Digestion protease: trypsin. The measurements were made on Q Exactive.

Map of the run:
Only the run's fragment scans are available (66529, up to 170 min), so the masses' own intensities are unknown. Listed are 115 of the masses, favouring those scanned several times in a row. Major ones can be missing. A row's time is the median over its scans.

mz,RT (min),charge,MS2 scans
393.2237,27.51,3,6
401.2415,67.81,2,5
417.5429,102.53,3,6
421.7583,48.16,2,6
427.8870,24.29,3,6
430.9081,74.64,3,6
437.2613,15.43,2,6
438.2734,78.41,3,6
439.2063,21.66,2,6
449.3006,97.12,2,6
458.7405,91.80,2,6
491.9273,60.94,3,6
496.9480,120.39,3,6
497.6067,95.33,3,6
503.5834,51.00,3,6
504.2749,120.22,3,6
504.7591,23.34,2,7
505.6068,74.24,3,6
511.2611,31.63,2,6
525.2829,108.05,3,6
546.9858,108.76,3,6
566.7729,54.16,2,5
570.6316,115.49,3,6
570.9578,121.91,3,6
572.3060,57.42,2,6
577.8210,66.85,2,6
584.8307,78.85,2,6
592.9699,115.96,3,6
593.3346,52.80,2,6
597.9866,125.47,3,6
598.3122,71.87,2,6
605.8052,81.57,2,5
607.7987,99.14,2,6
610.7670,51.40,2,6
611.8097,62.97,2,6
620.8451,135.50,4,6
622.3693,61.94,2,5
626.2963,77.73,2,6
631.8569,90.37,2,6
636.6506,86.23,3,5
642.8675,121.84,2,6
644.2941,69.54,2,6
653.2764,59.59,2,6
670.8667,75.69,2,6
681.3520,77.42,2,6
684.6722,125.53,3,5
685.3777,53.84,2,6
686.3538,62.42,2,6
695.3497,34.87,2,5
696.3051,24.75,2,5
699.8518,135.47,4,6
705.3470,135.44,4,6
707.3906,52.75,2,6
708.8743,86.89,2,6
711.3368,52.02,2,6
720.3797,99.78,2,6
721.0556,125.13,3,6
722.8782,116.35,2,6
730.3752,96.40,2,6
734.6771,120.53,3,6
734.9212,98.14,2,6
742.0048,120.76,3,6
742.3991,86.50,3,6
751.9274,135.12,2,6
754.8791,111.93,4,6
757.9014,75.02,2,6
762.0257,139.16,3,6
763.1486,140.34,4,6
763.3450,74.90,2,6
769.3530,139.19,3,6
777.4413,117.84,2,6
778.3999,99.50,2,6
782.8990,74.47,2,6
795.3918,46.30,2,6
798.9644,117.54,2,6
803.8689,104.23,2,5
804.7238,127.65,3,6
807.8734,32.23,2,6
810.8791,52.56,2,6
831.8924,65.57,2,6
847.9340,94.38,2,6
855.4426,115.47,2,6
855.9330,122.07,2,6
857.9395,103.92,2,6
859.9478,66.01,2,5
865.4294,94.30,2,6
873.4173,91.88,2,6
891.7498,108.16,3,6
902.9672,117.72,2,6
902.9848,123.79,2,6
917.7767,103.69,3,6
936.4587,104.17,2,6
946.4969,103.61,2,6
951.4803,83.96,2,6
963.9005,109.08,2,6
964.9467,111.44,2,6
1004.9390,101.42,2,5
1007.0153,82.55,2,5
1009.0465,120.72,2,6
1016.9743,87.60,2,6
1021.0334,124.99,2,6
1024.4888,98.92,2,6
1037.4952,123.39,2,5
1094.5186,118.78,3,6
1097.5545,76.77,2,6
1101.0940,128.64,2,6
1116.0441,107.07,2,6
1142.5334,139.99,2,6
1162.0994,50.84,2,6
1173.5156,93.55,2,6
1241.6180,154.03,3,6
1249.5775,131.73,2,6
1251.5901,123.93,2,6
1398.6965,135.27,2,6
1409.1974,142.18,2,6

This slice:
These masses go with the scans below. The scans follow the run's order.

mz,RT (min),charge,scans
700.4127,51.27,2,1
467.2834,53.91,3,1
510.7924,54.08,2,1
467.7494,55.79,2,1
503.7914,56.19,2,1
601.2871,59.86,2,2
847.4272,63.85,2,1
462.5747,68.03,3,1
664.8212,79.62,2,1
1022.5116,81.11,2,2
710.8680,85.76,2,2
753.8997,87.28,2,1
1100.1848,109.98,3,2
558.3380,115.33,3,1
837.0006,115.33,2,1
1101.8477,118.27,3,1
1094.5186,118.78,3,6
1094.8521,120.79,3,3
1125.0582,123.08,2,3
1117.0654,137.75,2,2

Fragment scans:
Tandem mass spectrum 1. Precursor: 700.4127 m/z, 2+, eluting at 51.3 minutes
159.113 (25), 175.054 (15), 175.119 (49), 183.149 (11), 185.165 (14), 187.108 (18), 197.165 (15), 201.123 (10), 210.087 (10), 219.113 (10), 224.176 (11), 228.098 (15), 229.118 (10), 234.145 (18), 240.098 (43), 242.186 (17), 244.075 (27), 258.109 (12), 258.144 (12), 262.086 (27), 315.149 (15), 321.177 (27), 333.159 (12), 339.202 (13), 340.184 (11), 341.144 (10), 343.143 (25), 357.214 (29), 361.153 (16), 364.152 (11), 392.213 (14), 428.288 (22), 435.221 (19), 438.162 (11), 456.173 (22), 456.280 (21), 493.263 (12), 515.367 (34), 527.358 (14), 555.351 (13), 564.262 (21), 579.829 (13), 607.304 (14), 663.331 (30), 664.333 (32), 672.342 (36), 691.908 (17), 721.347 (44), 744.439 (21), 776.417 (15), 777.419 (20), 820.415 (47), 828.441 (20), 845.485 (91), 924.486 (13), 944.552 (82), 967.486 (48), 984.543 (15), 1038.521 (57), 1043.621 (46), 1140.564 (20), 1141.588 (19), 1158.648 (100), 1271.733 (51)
Peptide matches:
  KLDVVTNDVLKR: good
Assigned peaks: 175.119 -> y1, 515.367 -> y4, 744.439 -> y6, 845.485 -> y7, 944.552 -> y8, 1043.621 -> y9, 1158.648 -> y10, 579.829 -> y10 2+, 1271.733 -> y11, 242.186 -> b2, 357.214 -> b3, 456.280 -> b4, 555.351 -> b5, 984.543 -> b9, 224.176 -> b2-H2O, 339.202 -> b3-H2O, 340.184 -> b3-NH3, 428.288 -> a4, 527.358 -> a5, 691.908 -> precursor-NH3 2+, 201.123 -> internal VT, 229.118 -> internal LD

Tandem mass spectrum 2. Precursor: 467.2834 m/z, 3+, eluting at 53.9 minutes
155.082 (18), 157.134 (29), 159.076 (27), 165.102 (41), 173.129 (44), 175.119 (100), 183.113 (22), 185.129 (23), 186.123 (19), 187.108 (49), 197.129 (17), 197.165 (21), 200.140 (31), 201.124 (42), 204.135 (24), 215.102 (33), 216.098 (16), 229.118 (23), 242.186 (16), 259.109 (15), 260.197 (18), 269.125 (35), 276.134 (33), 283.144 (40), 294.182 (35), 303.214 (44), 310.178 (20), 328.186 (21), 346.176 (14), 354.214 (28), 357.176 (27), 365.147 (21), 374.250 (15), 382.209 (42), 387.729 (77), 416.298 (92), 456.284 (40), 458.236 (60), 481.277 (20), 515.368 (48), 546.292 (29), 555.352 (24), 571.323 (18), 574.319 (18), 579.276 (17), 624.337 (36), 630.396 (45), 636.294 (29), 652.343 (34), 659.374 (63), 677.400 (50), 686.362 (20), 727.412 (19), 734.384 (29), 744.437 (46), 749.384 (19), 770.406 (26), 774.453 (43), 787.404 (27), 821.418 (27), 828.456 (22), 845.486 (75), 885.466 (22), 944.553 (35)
Same neutral mass as scan 1, in a different charge state, but 3 min later. Recurring here: that scan's b2, b4, b5, y1, y4, y6, y7 and y8.
Peptide matches:
  KLDVVTNDVLKR: firm
Assigned peaks: 175.119 -> y1, 303.214 -> y2, 416.298 -> y3, 515.368 -> y4, 630.396 -> y5, 744.437 -> y6, 845.486 -> y7, 944.553 -> y8, 242.186 -> b2, 456.284 -> b4, 555.352 -> b5, 885.466 -> b8, 200.140 -> y3-NH3 2+, 727.412 -> y6-NH3, 828.456 -> y7-NH3, 328.186 -> internal LDV

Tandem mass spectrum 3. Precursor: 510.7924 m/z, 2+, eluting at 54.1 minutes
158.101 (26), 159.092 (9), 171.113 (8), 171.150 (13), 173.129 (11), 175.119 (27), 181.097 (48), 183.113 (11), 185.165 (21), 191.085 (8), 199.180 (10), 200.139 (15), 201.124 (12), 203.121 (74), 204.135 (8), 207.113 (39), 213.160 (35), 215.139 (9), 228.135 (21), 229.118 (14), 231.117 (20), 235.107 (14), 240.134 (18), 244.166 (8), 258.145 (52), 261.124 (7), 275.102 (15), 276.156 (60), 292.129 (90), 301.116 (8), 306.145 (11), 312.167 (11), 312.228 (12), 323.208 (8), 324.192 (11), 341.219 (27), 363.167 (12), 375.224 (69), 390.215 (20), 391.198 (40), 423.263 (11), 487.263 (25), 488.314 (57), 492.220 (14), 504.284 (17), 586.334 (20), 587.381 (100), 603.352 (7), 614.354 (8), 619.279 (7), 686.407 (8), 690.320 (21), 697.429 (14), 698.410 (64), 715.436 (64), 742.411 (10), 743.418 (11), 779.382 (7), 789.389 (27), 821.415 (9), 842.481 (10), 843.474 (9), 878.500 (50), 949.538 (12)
Peptide matches:
  AAYQVLVEK: firm
Assigned peaks: 276.156 -> y2, 375.224 -> y3, 587.381 -> y5, 715.436 -> y6, 878.500 -> y7, 949.538 -> y8, 306.145 -> b3, 258.145 -> y2-H2O, 697.429 -> y6-H2O, 698.410 -> y6-NH3, 312.228 -> internal VLV, 341.219 -> internal QVL, 363.167 -> internal AYQ, 391.198 -> internal YQV, 504.284 -> internal YQVL

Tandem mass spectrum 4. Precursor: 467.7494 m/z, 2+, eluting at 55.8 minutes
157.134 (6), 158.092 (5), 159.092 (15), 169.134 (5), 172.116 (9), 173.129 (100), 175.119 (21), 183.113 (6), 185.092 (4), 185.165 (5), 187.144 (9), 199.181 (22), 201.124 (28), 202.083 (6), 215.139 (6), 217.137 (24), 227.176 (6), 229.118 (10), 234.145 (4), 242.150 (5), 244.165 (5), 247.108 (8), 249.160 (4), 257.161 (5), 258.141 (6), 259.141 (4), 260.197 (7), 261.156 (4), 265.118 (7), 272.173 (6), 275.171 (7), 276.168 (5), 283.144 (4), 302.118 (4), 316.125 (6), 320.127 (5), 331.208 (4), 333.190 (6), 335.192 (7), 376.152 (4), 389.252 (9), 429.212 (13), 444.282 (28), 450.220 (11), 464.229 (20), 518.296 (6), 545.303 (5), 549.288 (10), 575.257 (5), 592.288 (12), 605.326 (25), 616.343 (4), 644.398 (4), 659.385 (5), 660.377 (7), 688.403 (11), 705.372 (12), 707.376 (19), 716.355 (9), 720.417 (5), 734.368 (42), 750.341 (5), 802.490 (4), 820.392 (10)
Peptide matches:
  LDLQMTGR at M+1: firm
Assigned peaks: 175.119 -> y1, 333.190 -> y3, 464.229 -> y4, 592.288 -> y5, 705.372 -> y6, 820.392 -> y7, 229.118 -> b2, 158.092 -> y1-NH3, 575.257 -> y5-NH3, 201.124 -> a2

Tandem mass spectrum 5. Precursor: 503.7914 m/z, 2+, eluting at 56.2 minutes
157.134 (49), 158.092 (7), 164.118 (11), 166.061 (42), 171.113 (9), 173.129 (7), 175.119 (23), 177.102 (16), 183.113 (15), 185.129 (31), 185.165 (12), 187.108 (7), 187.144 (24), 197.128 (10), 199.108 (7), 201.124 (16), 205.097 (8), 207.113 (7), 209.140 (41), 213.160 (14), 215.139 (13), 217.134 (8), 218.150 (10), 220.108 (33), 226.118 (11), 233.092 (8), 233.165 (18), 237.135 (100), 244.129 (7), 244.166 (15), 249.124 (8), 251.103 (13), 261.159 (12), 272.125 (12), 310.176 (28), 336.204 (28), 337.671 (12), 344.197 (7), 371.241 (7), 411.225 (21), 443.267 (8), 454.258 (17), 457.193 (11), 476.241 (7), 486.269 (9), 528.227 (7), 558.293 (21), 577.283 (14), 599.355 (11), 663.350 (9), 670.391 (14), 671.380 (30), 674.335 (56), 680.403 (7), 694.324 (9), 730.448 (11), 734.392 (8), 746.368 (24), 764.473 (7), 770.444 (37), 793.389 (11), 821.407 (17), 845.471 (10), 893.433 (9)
Peptide matches:
  VHVIFTYK: firm
Assigned peaks: 310.176 -> y2, 411.225 -> y3, 558.293 -> y4, 671.380 -> y5, 770.444 -> y6, 454.258 -> y7 2+, 237.135 -> b2, 336.204 -> b3, 209.140 -> a2

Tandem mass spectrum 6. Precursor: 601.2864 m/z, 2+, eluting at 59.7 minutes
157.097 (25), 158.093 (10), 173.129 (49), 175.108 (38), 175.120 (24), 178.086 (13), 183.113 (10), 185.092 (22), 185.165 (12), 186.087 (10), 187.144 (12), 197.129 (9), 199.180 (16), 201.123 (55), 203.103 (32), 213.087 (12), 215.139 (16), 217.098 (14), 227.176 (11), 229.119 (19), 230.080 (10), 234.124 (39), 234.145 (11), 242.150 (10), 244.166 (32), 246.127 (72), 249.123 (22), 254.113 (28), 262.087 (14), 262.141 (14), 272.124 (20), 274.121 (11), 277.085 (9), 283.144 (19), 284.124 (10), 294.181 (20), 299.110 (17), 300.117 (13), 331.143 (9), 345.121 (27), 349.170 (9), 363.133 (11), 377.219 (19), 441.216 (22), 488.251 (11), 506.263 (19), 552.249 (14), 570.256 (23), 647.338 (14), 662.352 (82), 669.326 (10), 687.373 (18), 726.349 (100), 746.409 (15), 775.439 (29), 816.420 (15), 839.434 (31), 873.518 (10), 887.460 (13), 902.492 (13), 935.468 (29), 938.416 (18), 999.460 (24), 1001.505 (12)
Peptide matches:
  TTC[Carbamidomethyl]IGVEM[Oxidation]FK: firm
Assigned peaks: 294.181 -> y2, 441.216 -> y3, 570.256 -> y4, 669.326 -> y5, 726.349 -> y6, 839.434 -> y7, 999.460 -> y8, 203.103 -> b2, 363.133 -> b3, 377.219 -> y3-CH4SO, 506.263 -> y4-CH4SO, 552.249 -> y4-H2O, 662.352 -> y6-CH4SO, 775.439 -> y7-CH4SO, 935.468 -> y8-CH4SO, 185.092 -> b2-H2O, 345.121 -> b3-H2O, 175.108 -> a2, 331.143 -> internal C[Carbamidomethyl]IG

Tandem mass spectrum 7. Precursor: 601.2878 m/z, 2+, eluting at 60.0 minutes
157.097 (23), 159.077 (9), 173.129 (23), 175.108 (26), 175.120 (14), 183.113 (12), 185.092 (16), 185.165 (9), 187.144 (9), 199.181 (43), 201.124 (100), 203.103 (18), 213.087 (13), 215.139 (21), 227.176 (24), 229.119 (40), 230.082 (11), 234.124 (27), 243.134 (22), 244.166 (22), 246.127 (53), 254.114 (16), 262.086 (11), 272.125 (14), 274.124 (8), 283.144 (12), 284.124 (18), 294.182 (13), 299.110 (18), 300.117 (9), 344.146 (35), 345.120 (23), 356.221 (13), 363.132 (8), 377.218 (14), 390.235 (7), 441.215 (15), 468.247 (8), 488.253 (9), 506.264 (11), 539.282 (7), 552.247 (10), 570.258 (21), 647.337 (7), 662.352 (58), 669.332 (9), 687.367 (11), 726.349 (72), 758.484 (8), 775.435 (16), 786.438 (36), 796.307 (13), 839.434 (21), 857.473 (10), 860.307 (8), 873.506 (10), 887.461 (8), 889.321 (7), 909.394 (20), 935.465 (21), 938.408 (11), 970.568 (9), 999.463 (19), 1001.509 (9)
The same precursor as scan 6 and at about the same time. Recurring here: scan 6's b3, y2, y3, y4, y5, y6, y7 and y8.
Peptide matches:
  TTC[Carbamidomethyl]IGVEM[Oxidation]FK: firm
Assigned peaks: 294.182 -> y2, 441.215 -> y3, 570.258 -> y4, 669.332 -> y5, 726.349 -> y6, 839.434 -> y7, 999.463 -> y8, 203.103 -> b2, 363.132 -> b3, 377.218 -> y3-CH4SO, 506.264 -> y4-CH4SO, 552.247 -> y4-H2O, 662.352 -> y6-CH4SO, 775.435 -> y7-CH4SO, 935.465 -> y8-CH4SO, 185.092 -> b2-H2O, 345.120 -> b3-H2O, 175.108 -> a2

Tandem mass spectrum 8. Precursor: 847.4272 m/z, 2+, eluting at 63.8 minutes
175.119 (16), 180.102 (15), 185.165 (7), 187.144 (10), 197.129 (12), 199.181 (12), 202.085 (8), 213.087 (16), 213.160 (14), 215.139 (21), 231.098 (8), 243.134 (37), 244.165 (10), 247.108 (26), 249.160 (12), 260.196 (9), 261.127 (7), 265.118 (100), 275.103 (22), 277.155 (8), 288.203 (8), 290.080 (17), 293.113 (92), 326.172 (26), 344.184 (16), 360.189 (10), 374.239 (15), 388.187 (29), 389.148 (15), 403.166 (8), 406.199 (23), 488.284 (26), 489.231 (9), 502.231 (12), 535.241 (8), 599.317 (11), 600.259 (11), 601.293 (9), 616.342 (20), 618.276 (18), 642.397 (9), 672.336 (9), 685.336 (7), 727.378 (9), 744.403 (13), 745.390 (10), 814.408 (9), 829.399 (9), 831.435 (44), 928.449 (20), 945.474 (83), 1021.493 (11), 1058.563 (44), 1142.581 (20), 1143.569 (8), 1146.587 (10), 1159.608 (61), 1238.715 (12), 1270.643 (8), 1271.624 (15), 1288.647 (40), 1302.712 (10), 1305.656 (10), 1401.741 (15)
Peptide matches:
  LM[Oxidation]QGGGLFETGAGGSAPK: speculative
Assigned peaks: 244.165 -> y2, 745.390 -> y9, 1021.493 -> y11, 1305.656 -> y15, 261.127 -> b2, 727.378 -> y9-H2O, 197.129 -> b2-CH4SO

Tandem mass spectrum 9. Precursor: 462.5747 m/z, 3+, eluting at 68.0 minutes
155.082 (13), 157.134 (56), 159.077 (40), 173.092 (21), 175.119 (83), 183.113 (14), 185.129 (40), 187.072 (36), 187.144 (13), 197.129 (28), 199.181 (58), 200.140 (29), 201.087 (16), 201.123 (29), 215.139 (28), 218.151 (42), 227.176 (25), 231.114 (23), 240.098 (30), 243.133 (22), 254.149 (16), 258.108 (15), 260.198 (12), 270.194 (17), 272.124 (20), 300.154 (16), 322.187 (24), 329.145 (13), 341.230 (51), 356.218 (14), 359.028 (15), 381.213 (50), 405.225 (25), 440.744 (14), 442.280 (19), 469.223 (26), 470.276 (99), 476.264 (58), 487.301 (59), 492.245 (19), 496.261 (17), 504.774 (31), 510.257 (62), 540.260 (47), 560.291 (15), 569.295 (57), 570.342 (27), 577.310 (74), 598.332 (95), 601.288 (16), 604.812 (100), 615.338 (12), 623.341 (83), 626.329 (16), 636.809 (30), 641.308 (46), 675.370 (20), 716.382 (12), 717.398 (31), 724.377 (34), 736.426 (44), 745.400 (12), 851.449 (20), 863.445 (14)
Peptide matches:
  RIAEQFTAM[Oxidation]FR: firm
Assigned peaks: 175.119 -> y1, 322.187 -> y2, 469.223 -> y3, 540.260 -> y4, 641.308 -> y5, 270.194 -> b2, 341.230 -> b3, 470.276 -> b4, 598.332 -> b5, 745.400 -> b6, 405.225 -> y3-CH4SO, 476.264 -> y4-CH4SO, 577.310 -> y5-CH4SO, 724.377 -> y6-CH4SO, 442.280 -> a4, 329.145 -> internal AEQ

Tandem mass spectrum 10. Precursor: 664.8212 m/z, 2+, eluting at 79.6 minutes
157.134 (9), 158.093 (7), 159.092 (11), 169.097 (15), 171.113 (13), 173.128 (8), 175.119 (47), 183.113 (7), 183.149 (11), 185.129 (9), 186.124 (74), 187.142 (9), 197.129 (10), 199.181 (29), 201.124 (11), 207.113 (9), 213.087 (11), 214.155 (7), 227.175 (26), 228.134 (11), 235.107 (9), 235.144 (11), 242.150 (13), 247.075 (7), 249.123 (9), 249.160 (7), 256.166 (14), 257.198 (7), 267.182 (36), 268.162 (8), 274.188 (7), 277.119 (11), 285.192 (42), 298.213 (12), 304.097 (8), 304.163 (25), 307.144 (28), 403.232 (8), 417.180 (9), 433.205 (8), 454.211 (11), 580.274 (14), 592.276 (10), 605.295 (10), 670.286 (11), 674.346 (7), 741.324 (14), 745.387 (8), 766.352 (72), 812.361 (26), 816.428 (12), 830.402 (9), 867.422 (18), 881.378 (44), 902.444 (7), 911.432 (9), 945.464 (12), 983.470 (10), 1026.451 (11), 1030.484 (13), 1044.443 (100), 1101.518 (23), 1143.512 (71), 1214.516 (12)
Peptide matches:
  GKVYDWFEER: firm
Assigned peaks: 175.119 -> y1, 304.163 -> y2, 433.205 -> y3, 580.274 -> y4, 766.352 -> y5, 881.378 -> y6, 1044.443 -> y7, 1143.512 -> y8, 186.124 -> b2, 285.192 -> b3, 158.093 -> y1-NH3, 169.097 -> b2-NH3, 267.182 -> b3-H2O, 257.198 -> a3, 249.123 -> internal FE-CO, 277.119 -> internal FE, 159.092 -> imm. W

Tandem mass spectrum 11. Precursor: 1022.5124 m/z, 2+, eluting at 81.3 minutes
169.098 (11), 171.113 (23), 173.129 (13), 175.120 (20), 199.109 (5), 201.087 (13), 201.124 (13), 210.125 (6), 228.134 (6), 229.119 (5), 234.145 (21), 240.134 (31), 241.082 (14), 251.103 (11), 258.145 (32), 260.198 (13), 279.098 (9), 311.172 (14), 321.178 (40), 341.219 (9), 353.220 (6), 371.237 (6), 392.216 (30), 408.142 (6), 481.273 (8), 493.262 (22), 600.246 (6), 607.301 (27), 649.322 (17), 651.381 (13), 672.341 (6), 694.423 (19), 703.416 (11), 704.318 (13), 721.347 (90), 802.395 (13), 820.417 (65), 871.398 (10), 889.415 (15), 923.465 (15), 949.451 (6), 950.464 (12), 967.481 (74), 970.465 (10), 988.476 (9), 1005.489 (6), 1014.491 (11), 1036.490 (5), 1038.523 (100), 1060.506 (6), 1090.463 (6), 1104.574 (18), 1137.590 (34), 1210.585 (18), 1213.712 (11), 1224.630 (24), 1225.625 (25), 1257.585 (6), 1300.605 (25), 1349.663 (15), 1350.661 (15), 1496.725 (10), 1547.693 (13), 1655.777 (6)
Peptide matches:
  AVSIM[Oxidation]KACSVAFVNNTASSK: firm
Assigned peaks: 234.145 -> y2, 321.178 -> y3, 392.216 -> y4, 493.262 -> y5, 607.301 -> y6, 721.347 -> y7, 967.481 -> y9, 1038.523 -> y10, 1137.590 -> y11, 171.113 -> b2, 258.145 -> b3, 704.318 -> y7-NH3, 950.464 -> y9-NH3, 1655.777 -> y16-H2O, 240.134 -> b3-H2O, 353.220 -> b4-H2O, 802.395 -> b8-H2O, 173.129 -> internal SI-CO, 201.124 -> internal SI

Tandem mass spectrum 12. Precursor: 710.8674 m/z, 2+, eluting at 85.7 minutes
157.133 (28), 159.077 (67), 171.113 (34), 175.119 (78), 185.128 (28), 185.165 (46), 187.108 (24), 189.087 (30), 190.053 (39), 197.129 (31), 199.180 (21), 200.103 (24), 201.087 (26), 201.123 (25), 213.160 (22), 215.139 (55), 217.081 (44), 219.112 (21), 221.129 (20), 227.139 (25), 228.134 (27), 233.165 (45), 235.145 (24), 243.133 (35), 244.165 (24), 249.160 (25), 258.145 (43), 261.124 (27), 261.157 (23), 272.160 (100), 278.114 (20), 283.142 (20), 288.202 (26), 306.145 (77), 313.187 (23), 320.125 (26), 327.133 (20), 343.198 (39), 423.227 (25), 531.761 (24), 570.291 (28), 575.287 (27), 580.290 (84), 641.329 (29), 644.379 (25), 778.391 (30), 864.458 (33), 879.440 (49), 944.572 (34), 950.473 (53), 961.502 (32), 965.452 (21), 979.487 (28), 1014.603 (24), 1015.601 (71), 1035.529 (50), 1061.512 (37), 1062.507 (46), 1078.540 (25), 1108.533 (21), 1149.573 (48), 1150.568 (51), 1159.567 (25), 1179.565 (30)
Peptide matches:
  SALAQATHAFFQ[Deamidated]K: firm
Assigned peaks: 423.227 -> y3, 570.291 -> y4, 641.329 -> y5, 778.391 -> y6, 879.440 -> y7, 950.473 -> y8, 1078.540 -> y9, 1149.573 -> y10, 575.287 -> y10 2+, 159.077 -> b2, 272.160 -> b3, 343.198 -> b4, 258.145 -> y2-H2O, 1061.512 -> y9-NH3, 244.165 -> a3, 313.187 -> internal LAQ, 1062.507 -> y9-NH3 isotope, 1150.568 -> y10 isotope

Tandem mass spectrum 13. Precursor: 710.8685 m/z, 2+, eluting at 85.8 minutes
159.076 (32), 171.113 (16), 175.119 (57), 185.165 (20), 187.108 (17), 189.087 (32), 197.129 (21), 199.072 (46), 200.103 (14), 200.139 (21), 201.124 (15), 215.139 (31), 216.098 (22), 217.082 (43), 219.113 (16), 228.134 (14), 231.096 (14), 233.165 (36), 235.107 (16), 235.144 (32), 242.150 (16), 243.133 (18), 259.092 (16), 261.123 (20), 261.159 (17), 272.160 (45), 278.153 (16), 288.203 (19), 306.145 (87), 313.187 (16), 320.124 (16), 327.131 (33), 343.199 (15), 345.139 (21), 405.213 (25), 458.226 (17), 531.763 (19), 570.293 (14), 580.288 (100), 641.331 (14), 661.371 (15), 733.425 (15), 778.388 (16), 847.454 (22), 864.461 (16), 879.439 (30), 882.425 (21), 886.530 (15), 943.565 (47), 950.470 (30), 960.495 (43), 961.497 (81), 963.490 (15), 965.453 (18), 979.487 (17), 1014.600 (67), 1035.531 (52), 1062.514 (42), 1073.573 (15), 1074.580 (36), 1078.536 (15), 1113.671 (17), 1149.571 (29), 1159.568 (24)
The same precursor as scan 12 and at about the same time. The peaks in common include scan 12's b4, y4, y5, y6, y7, y8, y9 and y10.
Peptide matches:
  SALAQATHAFFQ[Deamidated]K: fair
Assigned peaks: 570.293 -> y4, 641.331 -> y5, 778.388 -> y6, 879.439 -> y7, 950.470 -> y8, 1078.536 -> y9, 1149.571 -> y10, 159.076 -> b2, 272.160 -> b3, 343.199 -> b4, 405.213 -> y3-H2O

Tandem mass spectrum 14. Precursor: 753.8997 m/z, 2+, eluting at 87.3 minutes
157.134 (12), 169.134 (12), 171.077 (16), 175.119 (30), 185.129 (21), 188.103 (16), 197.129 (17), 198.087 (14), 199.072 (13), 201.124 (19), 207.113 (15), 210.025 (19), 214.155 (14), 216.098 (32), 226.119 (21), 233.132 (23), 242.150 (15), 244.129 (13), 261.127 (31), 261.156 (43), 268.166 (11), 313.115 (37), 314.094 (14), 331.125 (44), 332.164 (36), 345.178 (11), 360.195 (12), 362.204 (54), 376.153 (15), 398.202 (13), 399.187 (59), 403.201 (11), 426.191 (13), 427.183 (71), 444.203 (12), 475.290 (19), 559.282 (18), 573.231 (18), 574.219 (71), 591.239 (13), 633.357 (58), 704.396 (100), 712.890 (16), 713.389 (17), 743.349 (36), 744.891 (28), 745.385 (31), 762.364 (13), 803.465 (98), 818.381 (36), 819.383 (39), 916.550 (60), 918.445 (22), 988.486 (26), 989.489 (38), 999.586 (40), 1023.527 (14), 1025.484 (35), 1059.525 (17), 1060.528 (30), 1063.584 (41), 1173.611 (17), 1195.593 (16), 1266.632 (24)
Peptide matches:
  QSDIM[Oxidation]IVAGTLTNK: good
Assigned peaks: 261.156 -> y2, 362.204 -> y3, 475.290 -> y4, 633.357 -> y6, 704.396 -> y7, 803.465 -> y8, 916.550 -> y9, 1063.584 -> y10, 216.098 -> b2, 331.125 -> b3, 591.239 -> b5, 244.129 -> y2-NH3, 345.178 -> y3-NH3, 999.586 -> y10-CH4SO, 198.087 -> b2-H2O, 199.072 -> b2-NH3, 313.115 -> b3-H2O, 314.094 -> b3-NH3, 427.183 -> b4-NH3, 573.231 -> b5-H2O, 574.219 -> b5-NH3, 188.103 -> a2, 744.891 -> precursor-H2O 2+, 745.385 -> precursor-NH3 2+, 233.132 -> internal IM[Oxidation]-CO, 261.127 -> internal IM[Oxidation], 360.195 -> internal M[Oxidation]IV, 376.153 -> internal DIM[Oxidation]

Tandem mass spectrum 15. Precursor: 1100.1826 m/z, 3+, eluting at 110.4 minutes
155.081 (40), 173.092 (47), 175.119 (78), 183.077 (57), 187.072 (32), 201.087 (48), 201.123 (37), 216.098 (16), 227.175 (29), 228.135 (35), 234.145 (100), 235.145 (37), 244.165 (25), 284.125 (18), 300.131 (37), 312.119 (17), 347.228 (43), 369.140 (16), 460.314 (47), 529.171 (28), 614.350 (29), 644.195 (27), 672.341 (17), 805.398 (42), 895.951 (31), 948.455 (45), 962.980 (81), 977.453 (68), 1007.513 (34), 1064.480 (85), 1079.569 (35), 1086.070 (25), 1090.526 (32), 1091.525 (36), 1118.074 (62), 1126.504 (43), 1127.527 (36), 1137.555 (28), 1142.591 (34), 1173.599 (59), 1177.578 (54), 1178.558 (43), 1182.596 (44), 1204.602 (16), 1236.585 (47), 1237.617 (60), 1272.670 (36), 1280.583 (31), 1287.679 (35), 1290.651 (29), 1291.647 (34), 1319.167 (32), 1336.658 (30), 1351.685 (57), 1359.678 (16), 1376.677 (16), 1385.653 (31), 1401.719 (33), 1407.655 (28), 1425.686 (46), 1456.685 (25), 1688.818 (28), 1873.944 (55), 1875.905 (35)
Peptide matches:
  EAEGC[Carbamidomethyl]DC[Carbamidomethyl]LQ[Deamidated]GFQITHSLGGGTGSGM[Oxidation]GTLLISK: good
Assigned peaks: 234.145 -> y2, 347.228 -> y3, 460.314 -> y4, 1079.569 -> y11, 1351.685 -> y15, 1118.074 -> y23 2+, 1182.596 -> y24 2+, 1319.167 -> y26 2+, 1376.677 -> y27 2+, 1456.685 -> y28 2+, 201.087 -> b2, 1007.513 -> y21-NH3 2+, 1086.070 -> y23-CH4SO 2+, 1173.599 -> y24-H2O 2+, 183.077 -> b2-H2O, 312.119 -> b3-H2O, 369.140 -> b4-H2O, 529.171 -> b5-H2O, 644.195 -> b6-H2O, 173.092 -> a2, 216.098 -> internal GGT, 228.135 -> internal LGG

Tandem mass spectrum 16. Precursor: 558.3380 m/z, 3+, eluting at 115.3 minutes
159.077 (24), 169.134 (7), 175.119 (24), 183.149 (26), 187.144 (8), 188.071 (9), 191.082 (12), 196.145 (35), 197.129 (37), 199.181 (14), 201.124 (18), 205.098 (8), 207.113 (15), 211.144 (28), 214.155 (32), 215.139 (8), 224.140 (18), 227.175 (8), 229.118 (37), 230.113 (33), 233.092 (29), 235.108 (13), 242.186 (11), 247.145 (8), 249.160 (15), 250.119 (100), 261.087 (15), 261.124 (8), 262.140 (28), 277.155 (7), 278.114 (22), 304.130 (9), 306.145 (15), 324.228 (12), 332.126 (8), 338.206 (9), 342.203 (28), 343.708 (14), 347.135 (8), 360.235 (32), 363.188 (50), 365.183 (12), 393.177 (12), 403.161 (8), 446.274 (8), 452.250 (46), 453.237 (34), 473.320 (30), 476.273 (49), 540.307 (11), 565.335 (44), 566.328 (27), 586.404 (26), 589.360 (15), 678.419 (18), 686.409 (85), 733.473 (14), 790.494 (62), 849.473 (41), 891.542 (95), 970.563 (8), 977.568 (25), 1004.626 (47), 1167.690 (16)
Peptide matches:
  QIIDLIKYPIITDK: firm
Assigned peaks: 262.140 -> y2, 363.188 -> y3, 476.273 -> y4, 589.360 -> y5, 686.409 -> y6, 343.708 -> y6 2+, 849.473 -> y7, 977.568 -> y8, 224.140 -> b2-H2O, 338.206 -> b3-NH3, 452.250 -> b4-H2O, 453.237 -> b4-NH3, 565.335 -> b5-H2O, 678.419 -> b6-H2O, 970.563 -> b8-NH3, 214.155 -> a2, 324.228 -> internal PII, 342.203 -> internal IID, 540.307 -> internal PIITD

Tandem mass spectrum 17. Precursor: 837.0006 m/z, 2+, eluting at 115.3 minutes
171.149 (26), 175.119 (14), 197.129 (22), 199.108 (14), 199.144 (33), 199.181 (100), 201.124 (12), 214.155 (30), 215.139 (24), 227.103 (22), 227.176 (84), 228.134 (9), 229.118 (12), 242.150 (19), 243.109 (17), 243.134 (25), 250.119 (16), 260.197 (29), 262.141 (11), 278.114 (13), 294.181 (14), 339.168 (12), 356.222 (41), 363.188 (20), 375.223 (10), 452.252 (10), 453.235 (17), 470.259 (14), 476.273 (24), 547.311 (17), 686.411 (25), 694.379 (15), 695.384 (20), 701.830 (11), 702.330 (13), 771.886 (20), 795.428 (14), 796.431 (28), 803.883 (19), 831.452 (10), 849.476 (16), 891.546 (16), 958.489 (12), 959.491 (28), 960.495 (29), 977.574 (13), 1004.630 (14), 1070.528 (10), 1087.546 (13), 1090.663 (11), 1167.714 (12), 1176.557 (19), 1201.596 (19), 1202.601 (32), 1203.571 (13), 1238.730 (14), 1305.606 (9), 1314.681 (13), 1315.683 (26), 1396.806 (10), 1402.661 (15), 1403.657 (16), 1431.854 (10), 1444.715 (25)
The same neutral mass as scan 16, in a different charge state and at about the same time. Recurring here: that scan's y2, y3, y4, y6, y7 and y8.
Peptide matches:
  QIIDLIKYPIITDK: firm
Assigned peaks: 262.141 -> y2, 363.188 -> y3, 476.273 -> y4, 686.411 -> y6, 849.476 -> y7, 977.574 -> y8, 1090.663 -> y9, 1431.854 -> y12, 242.150 -> b2, 470.259 -> b4, 831.452 -> y7-H2O, 452.252 -> b4-H2O, 453.235 -> b4-NH3, 214.155 -> a2

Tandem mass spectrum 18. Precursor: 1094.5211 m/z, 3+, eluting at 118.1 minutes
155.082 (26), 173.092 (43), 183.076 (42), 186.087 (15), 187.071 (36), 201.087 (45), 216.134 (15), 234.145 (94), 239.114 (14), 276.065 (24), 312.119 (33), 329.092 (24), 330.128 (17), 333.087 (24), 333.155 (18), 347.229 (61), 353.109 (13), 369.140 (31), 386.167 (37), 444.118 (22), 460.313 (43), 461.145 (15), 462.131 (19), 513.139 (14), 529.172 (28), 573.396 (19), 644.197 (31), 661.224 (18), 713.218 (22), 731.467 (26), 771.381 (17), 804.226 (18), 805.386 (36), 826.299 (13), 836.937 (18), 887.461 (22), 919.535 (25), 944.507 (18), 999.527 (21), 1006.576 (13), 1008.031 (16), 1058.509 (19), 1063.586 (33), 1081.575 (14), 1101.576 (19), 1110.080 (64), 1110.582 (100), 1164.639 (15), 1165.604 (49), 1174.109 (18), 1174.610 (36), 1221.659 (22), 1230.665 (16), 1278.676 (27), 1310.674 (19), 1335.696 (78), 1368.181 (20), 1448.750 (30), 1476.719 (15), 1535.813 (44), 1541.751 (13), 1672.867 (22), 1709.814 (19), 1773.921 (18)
Compared with scan 15, the neutral mass is about 16.98 Da lighter. The peaks in common include scan 15's b2, y2, y3 and y4. Moved by the same mass, divided by the ion's charge: that scan's y24 2+ to 1174.109, y26 2+ to 1310.674, y27 2+ to 1368.181.
Peptide matches:
  EAEGC[Carbamidomethyl]DC[Carbamidomethyl]LQGFQITHSLGGGTGSGMGTLLISK: firm
Assigned peaks: 234.145 -> y2, 347.229 -> y3, 460.313 -> y4, 573.396 -> y5, 731.467 -> y7, 919.535 -> y9, 1006.576 -> y10, 1063.586 -> y11, 1164.639 -> y12, 1221.659 -> y13, 1278.676 -> y14, 1335.696 -> y15, 1535.813 -> y17, 1672.867 -> y18, 836.937 -> y18 2+, 1773.921 -> y19, 887.461 -> y19 2+, 1008.031 -> y21 2+, 1081.575 -> y22 2+, 1110.080 -> y23 2+, 1174.109 -> y24 2+, 1230.665 -> y25 2+, 1310.674 -> y26 2+, 1368.181 -> y27 2+, 1476.719 -> y29 2+, 201.087 -> b2, 330.128 -> b3, 216.134 -> y2-H2O, 999.527 -> y21-NH3 2+, 1101.576 -> y23-NH3 2+, 1165.604 -> y24-NH3 2+, 183.076 -> b2-H2O, 312.119 -> b3-H2O, 369.140 -> b4-H2O, 529.172 -> b5-H2O, 644.197 -> b6-H2O, 804.226 -> b7-H2O, 173.092 -> a2, 186.087 -> internal QG, 187.071 -> internal EG, 239.114 -> internal TH, 276.065 -> internal C[Carbamidomethyl]D, 333.087 -> internal GC[Carbamidomethyl]D, 333.155 -> internal QGF, 462.131 -> internal EGC[Carbamidomethyl]D, 1110.582 -> y23 2+ isotope, 1174.610 -> y24 2+ isotope

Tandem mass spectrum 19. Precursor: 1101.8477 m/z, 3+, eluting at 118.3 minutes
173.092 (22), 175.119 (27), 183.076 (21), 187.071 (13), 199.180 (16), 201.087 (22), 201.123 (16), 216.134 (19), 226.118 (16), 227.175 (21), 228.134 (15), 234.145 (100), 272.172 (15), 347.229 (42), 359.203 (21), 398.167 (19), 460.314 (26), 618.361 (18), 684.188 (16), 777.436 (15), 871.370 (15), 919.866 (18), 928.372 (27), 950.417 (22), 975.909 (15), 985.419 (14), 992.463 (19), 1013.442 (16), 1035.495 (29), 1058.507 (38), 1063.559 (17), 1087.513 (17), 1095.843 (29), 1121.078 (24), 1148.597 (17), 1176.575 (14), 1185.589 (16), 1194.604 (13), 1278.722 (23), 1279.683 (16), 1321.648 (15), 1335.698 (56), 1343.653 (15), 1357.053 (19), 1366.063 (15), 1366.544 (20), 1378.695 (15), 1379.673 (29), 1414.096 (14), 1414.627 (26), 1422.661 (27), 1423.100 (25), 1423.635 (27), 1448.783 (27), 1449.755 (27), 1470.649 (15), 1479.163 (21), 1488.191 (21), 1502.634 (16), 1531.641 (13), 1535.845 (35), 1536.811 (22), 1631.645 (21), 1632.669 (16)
Peptide matches:
  EAEGC[Carbamidomethyl]DC[Carbamidomethyl]LQGFQITHSLGGGTGSGMGTLLISK, carrying a sodium ion in place of a proton (+21.982 Da) at an undetermined site: tentative
Assigned peaks: 234.145 -> y2, 347.229 -> y3, 460.314 -> y4, 1335.698 -> y15, 1448.783 -> y16, 201.087 -> b2, 684.188 -> b6, 1631.645 -> b14, 928.372 -> b16 2+, 1366.063 -> b27 2+, 216.134 -> y2-H2O, 183.076 -> b2-H2O, 919.866 -> b16-NH3 2+, 975.909 -> b17-H2O 2+, 1357.053 -> b27-H2O 2+, 1414.096 -> b28-NH3 2+, 1470.649 -> b29-NH3 2+, 173.092 -> a2, 1095.843 -> precursor-H2O 3+, 228.134 -> internal LGG

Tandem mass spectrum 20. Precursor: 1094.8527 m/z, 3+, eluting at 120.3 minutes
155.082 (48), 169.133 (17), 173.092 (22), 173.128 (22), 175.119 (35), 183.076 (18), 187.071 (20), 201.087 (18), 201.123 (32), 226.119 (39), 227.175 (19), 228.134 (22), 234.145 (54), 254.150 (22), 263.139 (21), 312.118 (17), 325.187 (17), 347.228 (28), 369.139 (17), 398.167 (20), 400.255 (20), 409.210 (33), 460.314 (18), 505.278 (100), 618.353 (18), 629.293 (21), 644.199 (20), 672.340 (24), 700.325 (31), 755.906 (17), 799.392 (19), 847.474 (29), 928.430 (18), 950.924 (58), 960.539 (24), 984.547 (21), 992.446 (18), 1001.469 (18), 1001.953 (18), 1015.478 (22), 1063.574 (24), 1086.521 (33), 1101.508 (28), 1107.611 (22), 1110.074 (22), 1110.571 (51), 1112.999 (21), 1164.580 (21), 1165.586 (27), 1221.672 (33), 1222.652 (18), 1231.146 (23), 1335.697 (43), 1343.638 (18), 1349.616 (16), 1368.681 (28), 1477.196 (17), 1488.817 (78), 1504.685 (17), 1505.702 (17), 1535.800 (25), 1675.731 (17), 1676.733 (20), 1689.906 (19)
Compared with scan 18, the neutral mass is about 0.99 Da heavier. Recurring here: scan 18's b2, y2, y3, y4, y11, y15 and y17. Shifted by that mass, divided by the ion's charge: scan 18's y23 2+ to 1110.571, y25 2+ to 1231.146, y27 2+ to 1368.681, y29 2+ to 1477.196.
Peptide matches:
  EAEGC[Carbamidomethyl]DC[Carbamidomethyl]LQGFQ[Deamidated]ITHSLGGGTGSGMGTLLISK: tentative
  EAEGC[Carbamidomethyl]DC[Carbamidomethyl]LQ[Deamidated]GFQITHSLGGGTGSGMGTLLISK: speculative
  EAEGC[Carbamidomethyl]DC[Carbamidomethyl]LQGFQITHSLGGGTGSGMGTLLISK at M+1: speculative
Assigned peaks under the best match: 234.145 -> y2, 347.228 -> y3, 460.314 -> y4, 1063.574 -> y11, 1335.697 -> y15, 1535.800 -> y17, 1110.571 -> y23 2+, 1231.146 -> y25 2+, 1368.681 -> y27 2+, 1477.196 -> y29 2+, 201.087 -> b2, 1165.586 -> y24-H2O 2+, 183.076 -> b2-H2O, 312.118 -> b3-H2O, 369.139 -> b4-H2O, 644.199 -> b6-H2O, 173.092 -> a2, 228.134 -> internal LGG

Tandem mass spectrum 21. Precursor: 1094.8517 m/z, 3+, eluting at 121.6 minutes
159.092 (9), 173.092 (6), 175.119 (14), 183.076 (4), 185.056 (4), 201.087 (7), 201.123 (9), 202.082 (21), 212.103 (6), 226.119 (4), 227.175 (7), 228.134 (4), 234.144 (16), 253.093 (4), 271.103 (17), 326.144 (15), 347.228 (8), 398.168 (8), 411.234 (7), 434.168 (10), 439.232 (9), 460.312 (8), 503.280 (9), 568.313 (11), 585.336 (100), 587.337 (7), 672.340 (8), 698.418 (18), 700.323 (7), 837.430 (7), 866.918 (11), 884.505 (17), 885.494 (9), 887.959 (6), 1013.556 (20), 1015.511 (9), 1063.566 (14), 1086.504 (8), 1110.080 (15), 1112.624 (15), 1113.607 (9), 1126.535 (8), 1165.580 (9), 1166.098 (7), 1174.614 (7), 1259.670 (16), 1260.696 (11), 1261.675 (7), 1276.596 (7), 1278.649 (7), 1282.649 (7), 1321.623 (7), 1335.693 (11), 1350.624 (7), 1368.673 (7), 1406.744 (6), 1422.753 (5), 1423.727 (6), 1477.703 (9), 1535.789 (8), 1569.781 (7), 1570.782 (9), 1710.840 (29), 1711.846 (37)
Peptide matches:
  EAEGC[Carbamidomethyl]DC[Carbamidomethyl]LQGFQITHSLGGGTGSGMGTLLISK at M+1: tentative
  EAEGC[Carbamidomethyl]DC[Carbamidomethyl]LQ[Deamidated]GFQITHSLGGGTGSGMGTLLISK: speculative
The 1 Da shift has two readings: isotope or deamidation.
Assigned peaks under the best match: 234.144 -> y2, 347.228 -> y3, 460.312 -> y4, 1063.566 -> y11, 1335.693 -> y15, 1535.789 -> y17, 1110.080 -> y23 2+, 201.087 -> b2, 1165.580 -> y24-NH3 2+, 183.076 -> b2-H2O, 173.092 -> a2

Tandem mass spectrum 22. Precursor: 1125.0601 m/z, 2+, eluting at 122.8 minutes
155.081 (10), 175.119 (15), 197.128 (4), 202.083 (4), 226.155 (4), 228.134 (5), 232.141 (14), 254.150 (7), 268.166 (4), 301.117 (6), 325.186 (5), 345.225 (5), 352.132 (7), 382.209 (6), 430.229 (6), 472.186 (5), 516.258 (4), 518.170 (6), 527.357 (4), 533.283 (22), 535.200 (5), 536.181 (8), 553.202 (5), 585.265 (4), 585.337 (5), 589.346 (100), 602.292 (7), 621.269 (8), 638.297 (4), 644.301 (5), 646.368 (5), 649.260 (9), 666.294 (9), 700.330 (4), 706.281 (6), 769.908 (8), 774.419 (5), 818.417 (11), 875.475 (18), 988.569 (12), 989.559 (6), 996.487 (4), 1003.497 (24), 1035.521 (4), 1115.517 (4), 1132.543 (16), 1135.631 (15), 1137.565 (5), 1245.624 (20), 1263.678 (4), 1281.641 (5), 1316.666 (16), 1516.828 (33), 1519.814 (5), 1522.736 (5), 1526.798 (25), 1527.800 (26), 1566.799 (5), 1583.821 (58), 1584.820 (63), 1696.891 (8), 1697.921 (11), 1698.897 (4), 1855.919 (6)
Peptide matches:
  FGM[Oxidation]SNIGPLALEGQGGDPFLGR: firm
Assigned peaks: 175.119 -> y1, 232.141 -> y2, 345.225 -> y3, 589.346 -> y5, 818.417 -> y8, 1003.497 -> y10, 1132.543 -> y11, 1245.624 -> y12, 1316.666 -> y13, 1526.798 -> y15, 1583.821 -> y16, 1696.891 -> y17, 352.132 -> b3, 666.294 -> b6, 1115.517 -> y11-NH3, 1566.799 -> y16-NH3, 535.200 -> b5-H2O, 536.181 -> b5-NH3, 602.292 -> b6-CH4SO, 649.260 -> b6-NH3, 706.281 -> b7-NH3, 638.297 -> a6, 155.081 -> internal GP, 202.083 -> internal SN, 228.134 -> internal NI, 268.166 -> internal IGP, 382.209 -> internal NIGP, 1527.800 -> y15 isotope, 1584.820 -> y16 isotope

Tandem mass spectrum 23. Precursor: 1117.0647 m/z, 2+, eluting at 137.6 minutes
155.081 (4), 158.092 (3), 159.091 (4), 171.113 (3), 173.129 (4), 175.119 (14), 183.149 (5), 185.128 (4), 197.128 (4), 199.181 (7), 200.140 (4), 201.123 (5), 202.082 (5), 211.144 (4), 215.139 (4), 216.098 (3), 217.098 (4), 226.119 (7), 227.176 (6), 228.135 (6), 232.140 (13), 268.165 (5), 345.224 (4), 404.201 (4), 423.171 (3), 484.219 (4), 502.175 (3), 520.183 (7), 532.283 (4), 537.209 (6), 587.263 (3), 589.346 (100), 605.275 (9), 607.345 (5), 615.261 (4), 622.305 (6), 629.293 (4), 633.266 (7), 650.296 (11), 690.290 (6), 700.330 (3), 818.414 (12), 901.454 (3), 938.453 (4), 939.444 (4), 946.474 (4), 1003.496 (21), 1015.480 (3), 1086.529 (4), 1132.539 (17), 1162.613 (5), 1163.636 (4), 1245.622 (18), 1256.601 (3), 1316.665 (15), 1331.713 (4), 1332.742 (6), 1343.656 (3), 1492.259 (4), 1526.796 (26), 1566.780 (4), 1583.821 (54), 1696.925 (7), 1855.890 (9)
Compared with scan 22, this peptide measures about 15.99 Da lighter. Shared peaks include that scan's y5, y8, y10, y11, y12, y13, y15 and y16. Moved by the same mass: that scan's b6 to 650.296.
Peptide matches:
  FGMSNIGPLALEGQGGDPFLGR: firm
Assigned peaks: 175.119 -> y1, 232.140 -> y2, 345.224 -> y3, 589.346 -> y5, 818.414 -> y8, 946.474 -> y9, 1003.496 -> y10, 1132.539 -> y11, 1245.622 -> y12, 1316.665 -> y13, 1526.796 -> y15, 1583.821 -> y16, 423.171 -> b4, 537.209 -> b5, 650.296 -> b6, 158.092 -> y1-NH3, 1566.780 -> y16-NH3, 520.183 -> b5-NH3, 633.266 -> b6-NH3, 690.290 -> b7-NH3, 622.305 -> a6, 155.081 -> internal GP, 171.113 -> internal IG, 183.149 -> internal PL-CO, 185.128 -> internal LA, 200.140 -> internal NI-CO, 202.082 -> internal SN, 211.144 -> internal PL, 228.135 -> internal NI, 268.165 -> internal IGP

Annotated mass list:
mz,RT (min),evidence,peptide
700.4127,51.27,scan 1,KLDVVTNDVLKR
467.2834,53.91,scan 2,KLDVVTNDVLKR
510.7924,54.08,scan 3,AAYQVLVEK
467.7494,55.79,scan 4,LDLQMTGR at M+1
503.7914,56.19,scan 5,VHVIFTYK
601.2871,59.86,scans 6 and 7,TTC[Carbamidomethyl]IGVEM[Oxidation]FK
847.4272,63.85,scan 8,LM[Oxidation]QGGGLFETGAGGSAPK (only a guess)
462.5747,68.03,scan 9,RIAEQFTAM[Oxidation]FR
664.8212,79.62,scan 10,GKVYDWFEER
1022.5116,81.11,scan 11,AVSIM[Oxidation]KACSVAFVNNTASSK
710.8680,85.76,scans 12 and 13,SALAQATHAFFQ[Deamidated]K
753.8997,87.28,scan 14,QSDIM[Oxidation]IVAGTLTNK
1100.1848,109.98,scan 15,EAEGC[Carbamidomethyl]DC[Carbamidomethyl]LQ[Deamidated]GFQITHSLGGGTGSGM[Oxidation]GTLLISK
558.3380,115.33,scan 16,QIIDLIKYPIITDK
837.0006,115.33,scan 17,QIIDLIKYPIITDK
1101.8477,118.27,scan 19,EAEGC[Carbamidomethyl]DC[Carbamidomethyl]LQGFQITHSLGGGTGSGMGTLLISK with a sodium ion in place of a proton (+21.982 Da) (unlocalised) (only a guess)
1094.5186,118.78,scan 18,EAEGC[Carbamidomethyl]DC[Carbamidomethyl]LQGFQITHSLGGGTGSGMGTLLISK
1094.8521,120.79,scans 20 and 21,EAEGC[Carbamidomethyl]DC[Carbamidomethyl]LQGFQ[Deamidated]ITHSLGGGTGSGMGTLLISK (modification uncertain)
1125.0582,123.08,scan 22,FGM[Oxidation]SNIGPLALEGQGGDPFLGR
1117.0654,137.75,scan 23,FGMSNIGPLALEGQGGDPFLGR